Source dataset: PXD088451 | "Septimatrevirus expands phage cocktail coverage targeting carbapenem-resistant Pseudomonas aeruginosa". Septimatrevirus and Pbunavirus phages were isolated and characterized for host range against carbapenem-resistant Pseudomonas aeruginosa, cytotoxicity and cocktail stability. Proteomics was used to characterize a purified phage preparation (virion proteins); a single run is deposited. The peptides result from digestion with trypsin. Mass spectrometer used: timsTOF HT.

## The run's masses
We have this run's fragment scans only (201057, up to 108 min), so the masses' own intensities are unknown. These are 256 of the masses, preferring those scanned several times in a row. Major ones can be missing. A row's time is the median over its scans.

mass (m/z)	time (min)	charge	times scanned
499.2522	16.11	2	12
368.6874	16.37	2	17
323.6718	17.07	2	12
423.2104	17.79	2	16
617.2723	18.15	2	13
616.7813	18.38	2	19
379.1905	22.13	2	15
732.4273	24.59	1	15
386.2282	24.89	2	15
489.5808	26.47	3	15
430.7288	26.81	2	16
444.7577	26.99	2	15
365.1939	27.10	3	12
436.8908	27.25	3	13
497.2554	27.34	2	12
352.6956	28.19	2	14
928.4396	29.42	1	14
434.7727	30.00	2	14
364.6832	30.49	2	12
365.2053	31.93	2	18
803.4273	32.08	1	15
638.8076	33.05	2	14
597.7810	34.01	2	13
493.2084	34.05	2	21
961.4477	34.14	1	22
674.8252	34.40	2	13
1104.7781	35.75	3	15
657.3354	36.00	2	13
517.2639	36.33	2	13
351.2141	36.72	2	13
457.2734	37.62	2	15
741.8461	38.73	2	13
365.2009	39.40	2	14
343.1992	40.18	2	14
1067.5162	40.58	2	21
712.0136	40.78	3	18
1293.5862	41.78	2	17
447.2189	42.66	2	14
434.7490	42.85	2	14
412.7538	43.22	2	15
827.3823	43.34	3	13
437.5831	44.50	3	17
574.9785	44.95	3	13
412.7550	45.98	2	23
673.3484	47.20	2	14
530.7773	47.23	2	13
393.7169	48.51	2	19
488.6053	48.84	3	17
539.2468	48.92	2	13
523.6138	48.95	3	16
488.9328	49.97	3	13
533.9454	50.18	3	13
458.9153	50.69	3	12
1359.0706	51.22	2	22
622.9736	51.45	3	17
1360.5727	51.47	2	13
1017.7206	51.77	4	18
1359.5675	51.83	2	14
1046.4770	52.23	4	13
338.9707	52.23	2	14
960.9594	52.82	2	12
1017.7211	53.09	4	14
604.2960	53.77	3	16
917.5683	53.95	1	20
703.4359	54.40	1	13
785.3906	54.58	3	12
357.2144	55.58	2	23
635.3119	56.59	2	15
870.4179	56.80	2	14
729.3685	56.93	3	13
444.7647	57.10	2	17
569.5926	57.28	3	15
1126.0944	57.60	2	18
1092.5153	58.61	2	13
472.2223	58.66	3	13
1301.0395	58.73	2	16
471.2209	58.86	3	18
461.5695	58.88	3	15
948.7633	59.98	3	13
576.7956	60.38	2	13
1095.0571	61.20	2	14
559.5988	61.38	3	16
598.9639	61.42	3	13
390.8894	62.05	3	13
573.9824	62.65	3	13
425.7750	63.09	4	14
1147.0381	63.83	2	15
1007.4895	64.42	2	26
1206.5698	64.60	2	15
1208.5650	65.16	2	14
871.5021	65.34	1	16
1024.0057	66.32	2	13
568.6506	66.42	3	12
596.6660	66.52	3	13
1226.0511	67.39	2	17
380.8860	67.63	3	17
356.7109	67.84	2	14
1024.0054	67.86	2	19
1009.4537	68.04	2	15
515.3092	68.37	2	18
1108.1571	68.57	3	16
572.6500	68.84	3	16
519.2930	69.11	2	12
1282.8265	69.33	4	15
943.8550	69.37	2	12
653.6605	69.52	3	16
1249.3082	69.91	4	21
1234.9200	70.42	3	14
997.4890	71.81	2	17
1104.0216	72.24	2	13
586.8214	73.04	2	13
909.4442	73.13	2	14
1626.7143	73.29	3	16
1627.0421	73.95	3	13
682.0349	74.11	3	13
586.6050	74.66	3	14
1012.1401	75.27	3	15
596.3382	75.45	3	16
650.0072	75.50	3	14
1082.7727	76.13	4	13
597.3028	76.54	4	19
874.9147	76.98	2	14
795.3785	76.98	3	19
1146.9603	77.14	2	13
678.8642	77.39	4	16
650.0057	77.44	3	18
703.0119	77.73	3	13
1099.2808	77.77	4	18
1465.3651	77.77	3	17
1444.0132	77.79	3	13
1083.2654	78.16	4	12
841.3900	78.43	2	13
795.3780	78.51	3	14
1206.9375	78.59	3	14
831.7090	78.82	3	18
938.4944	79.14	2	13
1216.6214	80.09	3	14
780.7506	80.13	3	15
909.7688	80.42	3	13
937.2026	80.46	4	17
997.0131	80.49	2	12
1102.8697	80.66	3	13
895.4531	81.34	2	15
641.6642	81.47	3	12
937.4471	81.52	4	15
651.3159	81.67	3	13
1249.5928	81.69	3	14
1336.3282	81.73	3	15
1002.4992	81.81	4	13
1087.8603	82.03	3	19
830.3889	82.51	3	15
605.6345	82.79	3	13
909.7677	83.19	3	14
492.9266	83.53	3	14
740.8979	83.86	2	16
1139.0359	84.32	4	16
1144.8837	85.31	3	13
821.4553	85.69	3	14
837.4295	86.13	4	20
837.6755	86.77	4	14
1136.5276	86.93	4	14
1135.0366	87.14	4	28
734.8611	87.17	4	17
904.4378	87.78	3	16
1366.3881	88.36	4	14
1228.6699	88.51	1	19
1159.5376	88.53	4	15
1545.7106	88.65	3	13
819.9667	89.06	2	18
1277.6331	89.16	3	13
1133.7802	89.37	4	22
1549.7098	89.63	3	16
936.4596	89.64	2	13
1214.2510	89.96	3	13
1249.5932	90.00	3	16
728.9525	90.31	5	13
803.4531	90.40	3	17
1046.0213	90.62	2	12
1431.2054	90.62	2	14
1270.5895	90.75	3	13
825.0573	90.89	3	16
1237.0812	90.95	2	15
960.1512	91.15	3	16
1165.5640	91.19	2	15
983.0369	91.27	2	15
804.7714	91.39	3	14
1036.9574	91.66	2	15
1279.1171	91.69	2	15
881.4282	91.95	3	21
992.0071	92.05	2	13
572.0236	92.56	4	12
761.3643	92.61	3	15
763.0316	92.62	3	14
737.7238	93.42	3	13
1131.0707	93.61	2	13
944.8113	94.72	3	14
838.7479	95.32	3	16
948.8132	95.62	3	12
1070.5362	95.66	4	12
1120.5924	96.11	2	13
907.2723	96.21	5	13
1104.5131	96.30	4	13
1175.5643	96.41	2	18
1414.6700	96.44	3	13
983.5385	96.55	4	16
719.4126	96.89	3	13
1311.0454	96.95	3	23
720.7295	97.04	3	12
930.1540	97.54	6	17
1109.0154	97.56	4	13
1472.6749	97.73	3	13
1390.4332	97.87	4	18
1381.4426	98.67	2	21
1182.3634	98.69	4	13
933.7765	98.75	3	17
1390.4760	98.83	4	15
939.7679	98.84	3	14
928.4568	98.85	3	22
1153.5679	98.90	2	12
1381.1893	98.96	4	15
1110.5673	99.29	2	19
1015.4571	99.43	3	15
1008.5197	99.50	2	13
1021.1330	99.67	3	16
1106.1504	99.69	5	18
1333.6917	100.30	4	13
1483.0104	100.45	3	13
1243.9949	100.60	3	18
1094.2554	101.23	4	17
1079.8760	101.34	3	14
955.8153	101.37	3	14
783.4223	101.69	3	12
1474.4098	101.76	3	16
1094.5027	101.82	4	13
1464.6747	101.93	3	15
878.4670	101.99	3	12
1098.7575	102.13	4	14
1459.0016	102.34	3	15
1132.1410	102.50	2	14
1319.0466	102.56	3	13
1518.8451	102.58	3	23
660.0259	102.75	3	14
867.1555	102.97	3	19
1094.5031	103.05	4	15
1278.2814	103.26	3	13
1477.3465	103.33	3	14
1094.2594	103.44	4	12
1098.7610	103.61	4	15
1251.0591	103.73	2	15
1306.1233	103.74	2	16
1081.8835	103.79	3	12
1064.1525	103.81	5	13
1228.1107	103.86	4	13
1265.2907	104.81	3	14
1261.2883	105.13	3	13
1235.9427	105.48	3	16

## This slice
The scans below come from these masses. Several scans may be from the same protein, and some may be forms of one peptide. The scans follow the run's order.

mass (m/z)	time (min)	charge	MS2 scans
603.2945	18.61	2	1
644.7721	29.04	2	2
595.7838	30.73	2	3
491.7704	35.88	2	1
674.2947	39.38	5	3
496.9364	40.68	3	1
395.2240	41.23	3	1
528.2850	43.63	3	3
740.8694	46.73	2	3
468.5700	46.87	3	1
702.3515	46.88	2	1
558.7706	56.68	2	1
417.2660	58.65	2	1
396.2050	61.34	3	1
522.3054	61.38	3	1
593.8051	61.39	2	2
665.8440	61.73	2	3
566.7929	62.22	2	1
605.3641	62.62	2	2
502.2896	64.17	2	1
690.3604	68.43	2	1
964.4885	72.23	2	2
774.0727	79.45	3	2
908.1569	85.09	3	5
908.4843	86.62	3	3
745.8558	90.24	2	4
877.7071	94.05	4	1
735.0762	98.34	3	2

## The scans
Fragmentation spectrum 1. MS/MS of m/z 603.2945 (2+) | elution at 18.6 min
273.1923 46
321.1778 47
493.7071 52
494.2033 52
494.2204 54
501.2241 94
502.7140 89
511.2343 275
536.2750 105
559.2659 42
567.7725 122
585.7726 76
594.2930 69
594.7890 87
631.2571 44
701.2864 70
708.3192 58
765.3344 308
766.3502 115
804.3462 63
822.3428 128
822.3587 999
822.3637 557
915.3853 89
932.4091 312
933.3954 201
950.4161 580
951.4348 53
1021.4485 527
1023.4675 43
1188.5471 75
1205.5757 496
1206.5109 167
Sequence: ALAQGGGDSQSSK, very strong, 99%
Identified fragments:
321.1778  y(3)
536.2750  y(5)
708.3192  y(7)
765.3344  y(8)
822.3587  y(9)
950.4161  y(10)
1021.4485  y(11)
511.2343  y(11)^2
567.7725  y(12)^2
804.3462  y(9)-18
932.4091  y(10)-18
933.3954  y(10)-17
502.7140  y(11)-17^2
559.2659  y(12)-17^2
594.2930  prec-18^2
594.7890  prec-17^2
1205.5757  prec

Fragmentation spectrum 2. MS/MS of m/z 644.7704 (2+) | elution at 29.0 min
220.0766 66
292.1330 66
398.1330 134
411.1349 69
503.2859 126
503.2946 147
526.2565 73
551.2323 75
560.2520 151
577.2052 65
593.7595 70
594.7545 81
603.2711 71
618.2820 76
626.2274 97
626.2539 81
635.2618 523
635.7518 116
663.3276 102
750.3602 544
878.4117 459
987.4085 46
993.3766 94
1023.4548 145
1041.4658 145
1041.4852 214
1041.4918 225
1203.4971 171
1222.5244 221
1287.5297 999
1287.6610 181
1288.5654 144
Sequence: SC[+57.0215]YQSC[+57.0215]GGTIR, strong, 90%
Identified fragments:
503.2946  y(5)
663.3276  y(6)
750.3602  y(7)
878.4117  y(8)
1041.4852  y(9)
411.1349  b(3)
626.2274  b(5)
220.0766  a(2)

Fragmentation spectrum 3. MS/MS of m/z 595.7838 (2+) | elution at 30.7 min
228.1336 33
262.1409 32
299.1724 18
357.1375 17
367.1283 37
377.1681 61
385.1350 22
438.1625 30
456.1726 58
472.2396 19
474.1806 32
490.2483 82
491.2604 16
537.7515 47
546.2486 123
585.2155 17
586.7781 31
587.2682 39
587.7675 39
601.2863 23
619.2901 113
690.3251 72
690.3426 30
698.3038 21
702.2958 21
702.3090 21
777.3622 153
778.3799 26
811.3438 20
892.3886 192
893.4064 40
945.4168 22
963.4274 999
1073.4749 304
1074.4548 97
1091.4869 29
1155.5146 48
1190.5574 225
Sequence: VQADSAELDDK, very strong, 99%
Identified fragments:
262.1409  y(2)
377.1681  y(3)
490.2483  y(4)
619.2901  y(5)
690.3251  y(6)
777.3622  y(7)
892.3886  y(8)
963.4274  y(9)
1091.4869  y(10)
546.2486  y(10)^2
228.1336  b(2)
299.1724  b(3)
472.2396  y(4)-18
601.2863  y(5)-18
945.4168  y(9)-18
1073.4749  y(10)-18
1074.4548  y(10)-17
586.7781  prec-18^2
587.2682  prec-17^2
1190.5574  prec
587.7675  prec-17^2 iso1

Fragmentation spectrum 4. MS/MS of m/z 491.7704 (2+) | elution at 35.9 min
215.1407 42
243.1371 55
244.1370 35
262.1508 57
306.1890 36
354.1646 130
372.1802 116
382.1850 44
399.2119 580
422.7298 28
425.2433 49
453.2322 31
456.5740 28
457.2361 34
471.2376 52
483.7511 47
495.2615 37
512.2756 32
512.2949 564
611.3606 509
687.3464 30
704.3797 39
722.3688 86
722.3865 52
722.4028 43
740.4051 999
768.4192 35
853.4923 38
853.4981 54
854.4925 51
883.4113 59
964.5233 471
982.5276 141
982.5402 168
Sequence: ELEVHISR, very weak, 35%
Identified fragments:
262.1508  y(2)
512.2949  y(4)
611.3606  y(5)
306.1890  y(5)^2
740.4051  y(6)
853.4923  y(7)
243.1371  b(2)
372.1802  b(3)
471.2376  b(4)
244.1370  y(2)-18
495.2615  y(4)-17
722.3865  y(6)-18
354.1646  b(3)-18
453.2322  b(4)-18
215.1407  a(2)
982.5276  prec

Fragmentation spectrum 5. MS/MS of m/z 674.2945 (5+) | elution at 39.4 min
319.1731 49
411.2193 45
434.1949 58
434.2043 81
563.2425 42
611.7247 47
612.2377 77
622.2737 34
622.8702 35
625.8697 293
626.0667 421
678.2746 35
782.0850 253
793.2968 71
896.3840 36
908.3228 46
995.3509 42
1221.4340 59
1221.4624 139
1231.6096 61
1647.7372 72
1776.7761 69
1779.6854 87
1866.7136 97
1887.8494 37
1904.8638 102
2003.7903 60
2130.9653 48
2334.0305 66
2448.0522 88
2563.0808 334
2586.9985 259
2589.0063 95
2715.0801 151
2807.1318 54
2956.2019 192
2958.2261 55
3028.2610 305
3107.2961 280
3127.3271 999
Sequence: EIPAELKPENQDHSADDEKPESDDDEDSGR, very strong, 99%
Identified fragments:
319.1731  y(3)
434.1949  y(4)
563.2425  y(5)
678.2746  y(6)
793.2968  y(7)
908.3228  y(8)
995.3509  y(9)
1221.4624  y(11)
1779.6854  y(16)
1866.7136  y(17)
2003.7903  y(18)
2586.9985  y(23)
2715.0801  y(24)
3028.2610  y(27)
625.8697  y(28)^5
411.2193  b(4)
3107.2961  y(28)-18
626.0667  y(28)^5 iso1

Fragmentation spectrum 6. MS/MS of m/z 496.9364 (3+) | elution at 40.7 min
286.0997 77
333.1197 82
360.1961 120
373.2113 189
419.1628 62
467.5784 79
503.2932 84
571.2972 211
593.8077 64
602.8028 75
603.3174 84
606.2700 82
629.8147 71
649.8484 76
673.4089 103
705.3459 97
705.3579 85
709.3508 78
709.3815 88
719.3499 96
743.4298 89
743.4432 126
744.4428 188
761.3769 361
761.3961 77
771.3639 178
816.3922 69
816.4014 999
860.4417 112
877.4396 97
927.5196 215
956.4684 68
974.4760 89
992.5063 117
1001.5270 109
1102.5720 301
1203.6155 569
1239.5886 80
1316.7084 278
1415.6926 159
Sequence: ATLTTGKPIMDGQR, very strong, 99%
Identified fragments:
360.1961  y(3)
606.2700  y(5)
719.3499  y(6)
816.4014  y(7)
1001.5270  y(9)
1102.5720  y(10)
1203.6155  y(11)
1316.7084  y(12)
709.3815  y(13)^2
593.8077  b(12)^2
649.8484  y(12)-18^2
373.2113  int LTTG

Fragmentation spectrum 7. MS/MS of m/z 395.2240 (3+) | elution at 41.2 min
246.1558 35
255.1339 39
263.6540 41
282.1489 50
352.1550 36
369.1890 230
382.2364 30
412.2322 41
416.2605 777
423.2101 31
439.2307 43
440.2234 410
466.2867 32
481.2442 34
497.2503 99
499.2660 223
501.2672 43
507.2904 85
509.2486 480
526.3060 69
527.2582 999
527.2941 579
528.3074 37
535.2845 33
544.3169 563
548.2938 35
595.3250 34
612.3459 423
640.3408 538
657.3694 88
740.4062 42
Sequence: RPDASLQGLAR, very strong, 99%
Identified fragments:
246.1558  y(2)
416.2605  y(4)
544.3169  y(5)
369.1890  b(3)
440.2234  b(4)
527.2582  b(5)
640.3408  b(6)
527.2941  y(5)-17
352.1550  b(3)-17
509.2486  b(5)-18
412.2322  a(4)
612.3459  a(6)

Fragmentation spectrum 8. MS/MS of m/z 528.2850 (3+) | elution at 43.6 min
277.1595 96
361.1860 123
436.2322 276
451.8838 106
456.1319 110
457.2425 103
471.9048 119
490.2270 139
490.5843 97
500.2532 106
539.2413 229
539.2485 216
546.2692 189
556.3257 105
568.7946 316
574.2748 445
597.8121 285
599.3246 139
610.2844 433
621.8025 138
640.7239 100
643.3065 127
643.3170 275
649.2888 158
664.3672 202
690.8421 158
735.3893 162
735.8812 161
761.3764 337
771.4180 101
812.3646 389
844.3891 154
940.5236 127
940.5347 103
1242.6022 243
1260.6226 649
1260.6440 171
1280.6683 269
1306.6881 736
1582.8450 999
Sequence: LYLGHLDKPAGDQR, very strong, 99%
Identified fragments:
546.2692  y(5)
643.3170  y(6)
771.4180  y(7)
568.7946  y(10)^2
1306.6881  y(12)
436.2322  y(12)^3
735.3893  y(13)^2
277.1595  b(2)
940.5236  b(8)
1280.6683  b(12)
1582.8450  prec

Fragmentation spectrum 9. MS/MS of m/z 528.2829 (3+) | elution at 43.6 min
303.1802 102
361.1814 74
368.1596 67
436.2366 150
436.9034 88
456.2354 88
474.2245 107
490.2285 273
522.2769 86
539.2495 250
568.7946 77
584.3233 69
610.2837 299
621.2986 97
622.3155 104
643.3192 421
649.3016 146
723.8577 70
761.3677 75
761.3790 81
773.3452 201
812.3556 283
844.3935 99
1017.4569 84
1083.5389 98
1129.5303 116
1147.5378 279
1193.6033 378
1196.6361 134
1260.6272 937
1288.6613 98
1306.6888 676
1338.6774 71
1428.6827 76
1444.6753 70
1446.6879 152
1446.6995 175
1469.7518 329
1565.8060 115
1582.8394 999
Same precursor as scan 8 and at about the same time. Recurring here: that scan's y(6), y(10)^2, y(12) and y(12)^3.
Sequence: LYLGHLDKPAGDQR, very strong, 99%
Identified fragments:
303.1802  y(2)
643.3192  y(6)
568.7946  y(10)^2
1193.6033  y(11)
1306.6888  y(12)
436.2366  y(12)^3
1469.7518  y(13)
584.3233  b(5)
522.2769  prec-18^3
1582.8394  prec

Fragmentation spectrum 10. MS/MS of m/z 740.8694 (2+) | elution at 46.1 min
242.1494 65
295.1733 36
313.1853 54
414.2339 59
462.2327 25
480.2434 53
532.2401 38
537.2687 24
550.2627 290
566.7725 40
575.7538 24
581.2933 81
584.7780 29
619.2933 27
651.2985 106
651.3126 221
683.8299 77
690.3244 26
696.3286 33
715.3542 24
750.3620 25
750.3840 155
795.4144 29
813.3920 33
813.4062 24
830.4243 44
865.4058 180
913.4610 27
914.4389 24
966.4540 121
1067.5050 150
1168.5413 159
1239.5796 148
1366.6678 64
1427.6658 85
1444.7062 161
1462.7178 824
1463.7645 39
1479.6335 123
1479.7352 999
Sequence: QLATTTDVTPYDR, very strong, 99%
Identified fragments:
550.2627  y(4)
651.3126  y(5)
750.3840  y(6)
865.4058  y(7)
966.4540  y(8)
1067.5050  y(9)
1168.5413  y(10)
584.7780  y(10)^2
1239.5796  y(11)
242.1494  b(2)
313.1853  b(3)
414.2339  b(4)
830.4243  b(8)
295.1733  b(3)-18
813.3920  b(8)-17
913.4610  b(9)-18
914.4389  b(9)-17

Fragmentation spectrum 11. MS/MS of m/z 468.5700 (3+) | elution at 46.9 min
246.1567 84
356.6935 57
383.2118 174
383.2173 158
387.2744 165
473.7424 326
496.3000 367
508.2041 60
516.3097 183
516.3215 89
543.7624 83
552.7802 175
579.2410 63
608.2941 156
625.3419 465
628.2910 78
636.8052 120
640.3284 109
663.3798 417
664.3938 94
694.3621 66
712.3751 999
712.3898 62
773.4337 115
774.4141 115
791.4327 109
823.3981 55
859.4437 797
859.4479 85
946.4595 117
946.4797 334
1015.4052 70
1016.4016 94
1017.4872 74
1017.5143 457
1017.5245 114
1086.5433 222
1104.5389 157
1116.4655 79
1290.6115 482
Sequence: LGESASFSELHAR, very strong, 99%
Identified fragments:
246.1567  y(2)
383.2173  y(3)
496.3000  y(4)
625.3419  y(5)
712.3751  y(6)
356.6935  y(6)^2
859.4437  y(7)
946.4797  y(8)
473.7424  y(8)^2
1017.5143  y(9)
1104.5389  y(10)
552.7802  y(10)^2
1290.6115  y(12)
694.3621  y(6)-18
1086.5433  y(10)-18
608.2941  y(11)-18^2
636.8052  y(12)-18^2

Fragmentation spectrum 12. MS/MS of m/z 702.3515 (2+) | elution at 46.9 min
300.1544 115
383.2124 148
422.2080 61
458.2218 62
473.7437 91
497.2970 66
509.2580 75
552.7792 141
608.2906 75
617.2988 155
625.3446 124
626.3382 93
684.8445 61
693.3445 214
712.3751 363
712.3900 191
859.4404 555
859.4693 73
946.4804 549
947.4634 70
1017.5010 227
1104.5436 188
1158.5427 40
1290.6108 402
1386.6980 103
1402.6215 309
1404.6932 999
The same neutral mass as scan 11, at another charge and at about the same time. The peaks in common include that scan's y(6), y(7), y(8), y(8)^2, y(9), y(10), y(10)^2 and y(12).
Sequence: LGESASFSELHAR, very strong, 99%
Identified fragments:
383.2124  y(3)
625.3446  y(5)
712.3751  y(6)
859.4404  y(7)
946.4804  y(8)
473.7437  y(8)^2
1017.5010  y(9)
509.2580  y(9)^2
1104.5436  y(10)
552.7792  y(10)^2
617.2988  y(11)^2
1290.6108  y(12)
300.1544  b(3)
458.2218  b(5)
1158.5427  b(11)
608.2906  y(11)-18^2
693.3445  prec-18^2

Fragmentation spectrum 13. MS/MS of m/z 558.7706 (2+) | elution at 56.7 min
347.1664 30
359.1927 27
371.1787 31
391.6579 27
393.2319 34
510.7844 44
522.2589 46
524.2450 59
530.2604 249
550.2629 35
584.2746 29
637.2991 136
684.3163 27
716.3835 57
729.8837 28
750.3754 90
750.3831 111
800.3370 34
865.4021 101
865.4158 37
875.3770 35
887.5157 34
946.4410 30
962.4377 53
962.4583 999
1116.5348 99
Sequence: GPPDLDEAFR, very strong, 99%
Identified fragments:
393.2319  y(3)
522.2589  y(4)
637.2991  y(5)
750.3754  y(6)
865.4021  y(7)
962.4583  y(8)
530.2604  y(9)^2
550.2629  prec-17^2
1116.5348  prec

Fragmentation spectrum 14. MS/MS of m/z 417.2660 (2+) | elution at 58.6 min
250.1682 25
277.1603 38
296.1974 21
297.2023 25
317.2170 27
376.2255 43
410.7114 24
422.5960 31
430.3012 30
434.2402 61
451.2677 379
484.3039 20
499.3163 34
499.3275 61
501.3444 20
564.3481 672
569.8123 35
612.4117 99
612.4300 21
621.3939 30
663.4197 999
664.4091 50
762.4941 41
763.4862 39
Sequence: AVVLYLR, strong, 85%
Identified fragments:
451.2677  y(3)
564.3481  y(4)
663.4197  y(5)
762.4941  y(6)
434.2402  y(3)-17
376.2255  int VLY

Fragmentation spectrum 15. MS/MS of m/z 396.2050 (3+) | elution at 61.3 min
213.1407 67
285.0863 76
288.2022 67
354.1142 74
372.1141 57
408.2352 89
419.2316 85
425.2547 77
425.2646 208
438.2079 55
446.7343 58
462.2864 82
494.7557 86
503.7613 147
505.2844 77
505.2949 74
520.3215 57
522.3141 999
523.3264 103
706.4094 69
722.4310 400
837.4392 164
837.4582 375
Sequence: YWDSLPHLR, very strong, 99%
Identified fragments:
288.2022  y(2)
425.2646  y(3)
522.3141  y(4)
722.4310  y(6)
837.4582  y(7)
419.2316  y(7)^2
408.2352  y(3)-17
505.2844  y(4)-17
503.7613  y(8)-17^2

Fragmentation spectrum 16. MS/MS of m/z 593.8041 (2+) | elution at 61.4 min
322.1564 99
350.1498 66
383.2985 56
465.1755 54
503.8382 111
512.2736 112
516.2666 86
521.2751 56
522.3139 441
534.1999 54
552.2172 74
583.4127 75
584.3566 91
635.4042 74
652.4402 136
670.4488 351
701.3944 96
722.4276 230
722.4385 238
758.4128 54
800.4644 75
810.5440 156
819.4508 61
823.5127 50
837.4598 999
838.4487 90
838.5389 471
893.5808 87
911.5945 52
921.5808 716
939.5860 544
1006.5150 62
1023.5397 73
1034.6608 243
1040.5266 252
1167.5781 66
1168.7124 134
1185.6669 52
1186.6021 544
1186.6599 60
The same neutral mass as scan 15, at another charge and at about the same time. Shared peaks include scan 15's y(4), y(6) and y(7).
Sequence: YWDSLPHLR, very strong, 99%
Identified fragments:
522.3139  y(4)
635.4042  y(5)
722.4276  y(6)
837.4598  y(7)
1023.5397  y(8)
512.2736  y(8)^2
350.1498  b(2)
465.1755  b(3)
552.2172  b(4)
819.4508  y(7)-18
1006.5150  y(8)-17
534.1999  b(4)-18
322.1564  a(2)
1186.6021  prec

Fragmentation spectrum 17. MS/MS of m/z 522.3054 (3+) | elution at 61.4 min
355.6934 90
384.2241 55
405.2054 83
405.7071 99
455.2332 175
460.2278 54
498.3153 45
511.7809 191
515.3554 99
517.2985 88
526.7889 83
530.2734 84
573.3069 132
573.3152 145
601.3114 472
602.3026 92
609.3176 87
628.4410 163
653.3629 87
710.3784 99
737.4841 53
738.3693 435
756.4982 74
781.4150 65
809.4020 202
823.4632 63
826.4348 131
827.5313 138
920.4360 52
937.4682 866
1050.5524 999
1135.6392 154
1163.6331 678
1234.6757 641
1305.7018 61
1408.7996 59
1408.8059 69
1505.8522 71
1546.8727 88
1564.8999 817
Sequence: RPEFAHAQLLAALK, very strong, 99%
Identified fragments:
515.3554  y(5)
628.4410  y(6)
756.4982  y(7)
827.5313  y(8)
1408.7996  y(13)
530.2734  b(4)
601.3114  b(5)
738.3693  b(6)
809.4020  b(7)
405.2054  b(7)^2
937.4682  b(8)
1050.5524  b(9)
1163.6331  b(10)
1234.6757  b(11)
1305.7018  b(12)
653.3629  b(12)^2
920.4360  b(8)-17
460.2278  b(8)-18^2
573.3152  b(10)-18^2
609.3176  b(11)-17^2
710.3784  a(6)
781.4150  a(7)
1135.6392  a(10)
1564.8999  prec

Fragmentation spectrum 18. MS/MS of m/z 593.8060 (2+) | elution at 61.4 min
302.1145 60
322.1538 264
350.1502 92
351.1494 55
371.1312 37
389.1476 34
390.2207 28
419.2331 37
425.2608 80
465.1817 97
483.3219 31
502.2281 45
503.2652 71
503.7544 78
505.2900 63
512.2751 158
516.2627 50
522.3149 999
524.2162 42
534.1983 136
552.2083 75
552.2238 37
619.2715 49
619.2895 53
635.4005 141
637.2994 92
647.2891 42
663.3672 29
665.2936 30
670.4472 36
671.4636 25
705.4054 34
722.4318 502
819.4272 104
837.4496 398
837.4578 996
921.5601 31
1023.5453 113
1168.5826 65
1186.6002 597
The same precursor as scan 16 and at about the same time. Shared peaks include that scan's b(3), b(4), y(4), y(5), y(6), y(7), y(8) and y(8)^2.
Sequence: YWDSLPHLR, very strong, 99%
Identified fragments:
425.2608  y(3)
522.3149  y(4)
635.4005  y(5)
722.4318  y(6)
837.4578  y(7)
419.2331  y(7)^2
1023.5453  y(8)
512.2751  y(8)^2
350.1502  b(2)
465.1817  b(3)
552.2083  b(4)
665.2936  b(5)
505.2900  y(4)-17
705.4054  y(6)-17
503.2652  y(8)-18^2
503.7544  y(8)-17^2
534.1983  b(4)-18
647.2891  b(5)-18
322.1538  a(2)
524.2162  a(4)
637.2994  a(5)
1186.6002  prec
302.1145  int WD
389.1476  int WDS
502.2281  int WDSL

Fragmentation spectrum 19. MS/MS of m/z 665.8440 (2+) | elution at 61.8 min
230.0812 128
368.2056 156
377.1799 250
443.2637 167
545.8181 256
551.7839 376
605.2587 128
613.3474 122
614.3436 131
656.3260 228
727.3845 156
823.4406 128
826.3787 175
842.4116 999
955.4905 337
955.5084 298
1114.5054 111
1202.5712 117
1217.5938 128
Sequence: LDFLDNQVNPR, very strong, 99%
Identified fragments:
613.3474  y(5)
727.3845  y(6)
842.4116  y(7)
955.4905  y(8)
551.7839  y(9)^2
1217.5938  y(10)
368.2056  y(3)-18

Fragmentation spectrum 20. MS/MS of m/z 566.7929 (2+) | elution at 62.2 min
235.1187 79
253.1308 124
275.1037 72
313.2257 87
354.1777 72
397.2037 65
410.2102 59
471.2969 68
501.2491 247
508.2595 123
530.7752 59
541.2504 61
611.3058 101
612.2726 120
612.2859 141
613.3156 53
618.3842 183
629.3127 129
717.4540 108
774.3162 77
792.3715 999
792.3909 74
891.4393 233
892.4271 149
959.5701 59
Sequence: AGLVYQFTPH, very strong, 99%
Identified fragments:
253.1308  y(2)
354.1777  y(3)
501.2491  y(4)
629.3127  y(5)
792.3715  y(6)
891.4393  y(7)
235.1187  y(2)-18

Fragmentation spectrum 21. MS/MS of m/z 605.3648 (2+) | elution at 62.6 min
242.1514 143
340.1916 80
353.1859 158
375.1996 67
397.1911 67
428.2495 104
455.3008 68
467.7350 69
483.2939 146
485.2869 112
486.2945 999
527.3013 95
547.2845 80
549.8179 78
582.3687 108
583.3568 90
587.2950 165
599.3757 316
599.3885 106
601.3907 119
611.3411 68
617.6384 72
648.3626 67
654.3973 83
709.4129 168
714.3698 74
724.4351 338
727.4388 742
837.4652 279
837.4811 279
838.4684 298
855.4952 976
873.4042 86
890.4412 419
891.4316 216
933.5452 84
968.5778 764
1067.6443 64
Sequence: AAVLQQLPLEK, very strong, 99%
Identified fragments:
486.2945  y(4)
599.3757  y(5)
727.4388  y(6)
855.4952  y(7)
428.2495  y(7)^2
968.5778  y(8)
1067.6443  y(9)
242.1514  b(3)
483.2939  b(5)
724.4351  b(7)
837.4811  y(7)-18
838.4684  y(7)-17
455.3008  a(5)

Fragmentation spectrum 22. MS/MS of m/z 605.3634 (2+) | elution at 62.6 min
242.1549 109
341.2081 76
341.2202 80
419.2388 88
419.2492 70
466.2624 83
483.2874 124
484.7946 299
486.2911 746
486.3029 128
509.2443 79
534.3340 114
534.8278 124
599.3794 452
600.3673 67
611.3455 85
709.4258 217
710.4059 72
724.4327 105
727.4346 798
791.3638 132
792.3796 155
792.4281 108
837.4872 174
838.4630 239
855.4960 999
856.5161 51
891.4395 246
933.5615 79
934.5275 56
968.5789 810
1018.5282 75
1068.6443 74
The same precursor as scan 21 and at about the same time. Shared peaks include that scan's b(5), b(7), y(4), y(5), y(6), y(7) and y(8).
Sequence: AAVLQQLPLEK, very strong, 99%
Identified fragments:
486.2911  y(4)
599.3794  y(5)
727.4346  y(6)
855.4960  y(7)
968.5789  y(8)
484.7946  y(8)^2
534.3340  y(9)^2
483.2874  b(5)
611.3455  b(6)
724.4327  b(7)
709.4258  y(6)-18
710.4059  y(6)-17
837.4872  y(7)-18
838.4630  y(7)-17
419.2492  y(7)-18^2
466.2624  b(5)-17
341.2202  int VLQ

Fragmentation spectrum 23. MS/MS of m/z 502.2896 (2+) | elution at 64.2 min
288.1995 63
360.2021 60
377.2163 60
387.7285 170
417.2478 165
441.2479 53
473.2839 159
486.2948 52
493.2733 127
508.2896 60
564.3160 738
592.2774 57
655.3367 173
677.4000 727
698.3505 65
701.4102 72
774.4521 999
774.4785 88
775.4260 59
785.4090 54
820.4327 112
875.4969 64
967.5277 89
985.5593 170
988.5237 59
Sequence: QTPLFELR, strong, 90%
Identified fragments:
288.1995  y(2)
417.2478  y(3)
564.3160  y(4)
677.4000  y(5)
774.4521  y(6)
387.7285  y(6)^2
875.4969  y(7)
698.3505  b(6)-18
493.2733  prec-18^2

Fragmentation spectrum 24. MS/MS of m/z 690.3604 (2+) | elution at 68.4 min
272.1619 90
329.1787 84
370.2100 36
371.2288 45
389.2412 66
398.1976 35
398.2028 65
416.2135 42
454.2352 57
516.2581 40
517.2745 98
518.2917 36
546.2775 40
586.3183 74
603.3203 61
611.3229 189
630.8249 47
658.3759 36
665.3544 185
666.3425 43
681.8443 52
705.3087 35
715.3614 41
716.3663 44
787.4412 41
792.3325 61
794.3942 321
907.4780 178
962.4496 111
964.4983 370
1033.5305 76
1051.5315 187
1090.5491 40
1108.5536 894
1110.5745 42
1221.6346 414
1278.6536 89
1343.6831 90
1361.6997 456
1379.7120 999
Sequence: TGLGSGLEFEEIK, very strong, 99%
Identified fragments:
389.2412  y(3)
665.3544  y(5)
794.3942  y(6)
907.4780  y(7)
964.4983  y(8)
1051.5315  y(9)
1108.5536  y(10)
1221.6346  y(11)
611.3229  y(11)^2
1278.6536  y(12)
272.1619  b(3)
329.1787  b(4)
416.2135  b(5)
586.3183  b(7)
715.3614  b(8)
371.2288  y(3)-18
1033.5305  y(9)-18
1090.5491  y(10)-18
630.8249  y(12)-18^2
398.2028  b(5)-18
681.8443  prec-17^2
1379.7120  prec

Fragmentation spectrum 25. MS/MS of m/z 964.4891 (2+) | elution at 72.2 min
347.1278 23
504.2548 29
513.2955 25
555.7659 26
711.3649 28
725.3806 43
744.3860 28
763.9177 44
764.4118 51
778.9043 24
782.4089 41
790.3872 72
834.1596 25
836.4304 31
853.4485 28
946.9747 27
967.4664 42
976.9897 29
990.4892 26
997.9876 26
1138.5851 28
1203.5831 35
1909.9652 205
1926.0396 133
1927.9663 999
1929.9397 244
Sequence: QGDTPLLGAWVGQTGSGQR, strong, 90%
Identified fragments:
504.2548  y(5)
790.3872  y(8)
1203.5831  y(12)
763.9177  y(15)^2
725.3806  b(7)
782.4089  b(8)
853.4485  b(9)
1138.5851  b(11)
764.4118  b(8)-18
836.4304  b(9)-17
1927.9663  prec

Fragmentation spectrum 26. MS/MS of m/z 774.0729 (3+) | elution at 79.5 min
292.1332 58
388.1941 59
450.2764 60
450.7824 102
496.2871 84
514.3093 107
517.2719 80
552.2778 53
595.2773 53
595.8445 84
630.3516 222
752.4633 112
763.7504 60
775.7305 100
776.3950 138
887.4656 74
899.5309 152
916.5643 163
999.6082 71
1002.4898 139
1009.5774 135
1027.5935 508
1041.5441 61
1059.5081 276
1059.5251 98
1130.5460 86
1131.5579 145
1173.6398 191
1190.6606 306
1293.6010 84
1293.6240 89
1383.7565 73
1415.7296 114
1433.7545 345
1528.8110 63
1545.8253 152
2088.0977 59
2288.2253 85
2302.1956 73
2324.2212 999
Sequence: QIKPTLAFQYAGDLPVYATSH, strong, 90%
Identified fragments:
887.4656  y(8)
1002.4898  y(9)
1059.5081  y(10)
1130.5460  y(11)
1293.6010  y(12)
752.4633  b(7)
899.5309  b(8)
450.2764  b(8)^2
1027.5935  b(9)
514.3093  b(9)^2
1190.6606  b(10)
1433.7545  b(13)
1009.5774  b(9)-18
1173.6398  b(10)-17
1415.7296  b(13)-18
1528.8110  b(14)-18

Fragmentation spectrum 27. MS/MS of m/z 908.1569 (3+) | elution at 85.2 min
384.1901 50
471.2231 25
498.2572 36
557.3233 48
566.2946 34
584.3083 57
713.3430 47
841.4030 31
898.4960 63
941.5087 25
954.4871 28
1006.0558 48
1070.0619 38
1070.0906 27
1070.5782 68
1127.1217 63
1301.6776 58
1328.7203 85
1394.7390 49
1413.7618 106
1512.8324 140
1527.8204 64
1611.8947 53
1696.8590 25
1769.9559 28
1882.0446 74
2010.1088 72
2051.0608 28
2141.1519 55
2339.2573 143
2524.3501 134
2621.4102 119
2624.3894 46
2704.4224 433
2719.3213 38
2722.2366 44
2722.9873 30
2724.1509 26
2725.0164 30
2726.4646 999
Sequence: TPNASIEQLLQQASQSKPEEAALLR, very strong, 99%
Identified fragments:
898.4960  y(8)
557.3233  y(10)^2
1328.7203  y(12)
1527.8204  y(14)
1882.0446  y(17)
2010.1088  y(18)
1070.0619  y(19)^2
2339.2573  y(21)
2524.3501  y(23)
2621.4102  y(24)
384.1901  b(4)
471.2231  b(5)
584.3083  b(6)
713.3430  b(7)
841.4030  b(8)
954.4871  b(9)
1394.7390  b(13)
1696.8590  b(16)
2051.0608  b(19)
566.2946  b(6)-18

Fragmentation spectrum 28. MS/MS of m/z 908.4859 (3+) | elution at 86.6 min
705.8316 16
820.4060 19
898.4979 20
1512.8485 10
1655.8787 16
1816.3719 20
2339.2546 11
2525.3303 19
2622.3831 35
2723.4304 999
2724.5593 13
Sequence: TPN[+0.9840]ASIEQLLQQASQSKPEEAALLR, very weak, 30%; alternatively TPNASIEQLLQQASQSKPEEAALLR with an M+1 precursor, very weak, 25%
A deamidated peptide is hard to tell from a heavier isotope of the unmodified one.
Identified fragments under the best match:
898.4979  y(8)
1655.8787  y(15)
2339.2546  y(21)
2525.3303  y(23)
2622.3831  y(24)
2723.4304  prec

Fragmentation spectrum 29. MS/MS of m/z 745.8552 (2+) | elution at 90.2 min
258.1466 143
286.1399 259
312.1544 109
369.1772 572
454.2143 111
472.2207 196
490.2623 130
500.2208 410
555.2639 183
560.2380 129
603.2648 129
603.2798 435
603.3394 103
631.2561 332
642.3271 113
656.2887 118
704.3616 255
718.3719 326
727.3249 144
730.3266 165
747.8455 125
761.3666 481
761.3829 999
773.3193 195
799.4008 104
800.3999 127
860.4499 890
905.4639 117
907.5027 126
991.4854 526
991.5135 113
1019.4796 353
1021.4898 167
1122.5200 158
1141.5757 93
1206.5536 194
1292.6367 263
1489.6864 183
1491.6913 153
Sequence: DGLWDWDLVTDR, strong, 90%
Identified fragments:
490.2623  y(4)
603.3394  y(5)
718.3719  y(6)
1019.4796  y(8)
603.2798  y(9)^2
286.1399  b(3)
472.2207  b(4)
773.3193  b(6)
454.2143  b(4)-18
258.1466  a(3)

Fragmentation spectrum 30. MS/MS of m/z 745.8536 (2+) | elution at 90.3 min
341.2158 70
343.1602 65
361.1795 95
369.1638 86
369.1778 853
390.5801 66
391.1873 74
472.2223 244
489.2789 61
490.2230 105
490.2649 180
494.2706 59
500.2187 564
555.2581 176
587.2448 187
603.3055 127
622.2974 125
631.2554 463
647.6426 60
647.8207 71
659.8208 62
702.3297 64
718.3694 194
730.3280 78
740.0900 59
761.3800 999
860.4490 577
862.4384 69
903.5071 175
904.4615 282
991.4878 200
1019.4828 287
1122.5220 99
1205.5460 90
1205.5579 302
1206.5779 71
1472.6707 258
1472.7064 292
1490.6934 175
The same precursor as scan 29 and at about the same time. The peaks in common include scan 29's b(4), y(4), y(6) and y(8).
Sequence: DGLWDWDLVTDR, very strong, 99%
Identified fragments:
391.1873  y(3)
490.2649  y(4)
718.3694  y(6)
904.4615  y(7)
1019.4828  y(8)
1205.5579  y(9)
659.8208  y(10)^2
472.2223  b(4)
587.2448  b(5)
1490.6934  prec

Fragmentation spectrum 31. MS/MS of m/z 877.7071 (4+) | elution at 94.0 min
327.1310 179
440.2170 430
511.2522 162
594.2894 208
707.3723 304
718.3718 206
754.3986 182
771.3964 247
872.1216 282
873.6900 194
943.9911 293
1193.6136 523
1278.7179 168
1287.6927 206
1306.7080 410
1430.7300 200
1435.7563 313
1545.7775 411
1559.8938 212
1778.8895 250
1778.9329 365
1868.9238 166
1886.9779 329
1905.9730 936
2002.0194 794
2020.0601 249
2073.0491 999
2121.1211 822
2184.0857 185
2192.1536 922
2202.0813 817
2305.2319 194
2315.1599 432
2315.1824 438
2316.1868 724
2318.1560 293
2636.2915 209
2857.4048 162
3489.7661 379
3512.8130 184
Sequence: GTELLHPSGSTILEADDILC[+57.0215]VIGHEHDLPALGK, weak, 60%
Identified fragments:
1545.7775  y(14)
1886.9779  y(17)
943.9911  y(17)^2
2002.0194  y(18)
2073.0491  y(19)
2202.0813  y(20)
2315.1599  y(21)
2857.4048  y(27)
1193.6136  b(12)
1306.7080  b(13)
1435.7563  b(14)
718.3718  b(14)^2
2184.0857  y(20)-18

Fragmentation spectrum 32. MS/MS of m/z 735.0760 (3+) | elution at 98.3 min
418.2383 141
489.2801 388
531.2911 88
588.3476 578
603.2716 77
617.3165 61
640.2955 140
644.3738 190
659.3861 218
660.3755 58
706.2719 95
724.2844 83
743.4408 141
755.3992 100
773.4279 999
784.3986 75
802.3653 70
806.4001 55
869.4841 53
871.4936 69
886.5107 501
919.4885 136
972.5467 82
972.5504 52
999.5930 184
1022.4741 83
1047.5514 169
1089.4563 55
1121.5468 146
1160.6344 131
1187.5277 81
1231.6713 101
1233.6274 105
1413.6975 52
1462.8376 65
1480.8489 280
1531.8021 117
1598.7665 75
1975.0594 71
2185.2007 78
Sequence: LPPGSPQELQLATQVLDQLR, strong, 90%
Identified fragments:
531.2911  y(4)
644.3738  y(5)
743.4408  y(6)
871.4936  y(7)
972.5467  y(8)
806.4001  b(8)
919.4885  b(9)
1047.5514  b(10)
1160.6344  b(11)
1231.6713  b(12)
1975.0594  y(18)-18

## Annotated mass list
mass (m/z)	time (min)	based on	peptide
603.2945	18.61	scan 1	ALAQGGGDSQSSK
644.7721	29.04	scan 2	SC[+57.0215]YQSC[+57.0215]GGTIR
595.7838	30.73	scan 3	VQADSAELDDK
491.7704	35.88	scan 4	ELEVHISR (only a guess)
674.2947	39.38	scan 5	EIPAELKPENQDHSADDEKPESDDDEDSGR
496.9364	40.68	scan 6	ATLTTGKPIMDGQR
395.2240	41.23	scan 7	RPDASLQGLAR
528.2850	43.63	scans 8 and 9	LYLGHLDKPAGDQR
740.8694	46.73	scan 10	QLATTTDVTPYDR
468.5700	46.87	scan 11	LGESASFSELHAR
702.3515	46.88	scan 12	LGESASFSELHAR
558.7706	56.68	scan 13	GPPDLDEAFR
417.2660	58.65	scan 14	AVVLYLR
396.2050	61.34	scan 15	YWDSLPHLR
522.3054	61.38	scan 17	RPEFAHAQLLAALK
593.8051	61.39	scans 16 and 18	YWDSLPHLR
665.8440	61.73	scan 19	LDFLDNQVNPR
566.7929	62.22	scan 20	AGLVYQFTPH
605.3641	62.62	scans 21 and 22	AAVLQQLPLEK
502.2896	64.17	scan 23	QTPLFELR
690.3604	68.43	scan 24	TGLGSGLEFEEIK
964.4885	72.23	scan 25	QGDTPLLGAWVGQTGSGQR
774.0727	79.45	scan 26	QIKPTLAFQYAGDLPVYATSH
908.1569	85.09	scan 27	TPNASIEQLLQQASQSKPEEAALLR
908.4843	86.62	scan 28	TPN[+0.9840]ASIEQLLQQASQSKPEEAALLR (only a guess)
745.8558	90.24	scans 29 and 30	DGLWDWDLVTDR
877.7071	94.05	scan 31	GTELLHPSGSTILEADDILC[+57.0215]VIGHEHDLPALGK (uncertain)
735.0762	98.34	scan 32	LPPGSPQELQLATQVLDQLR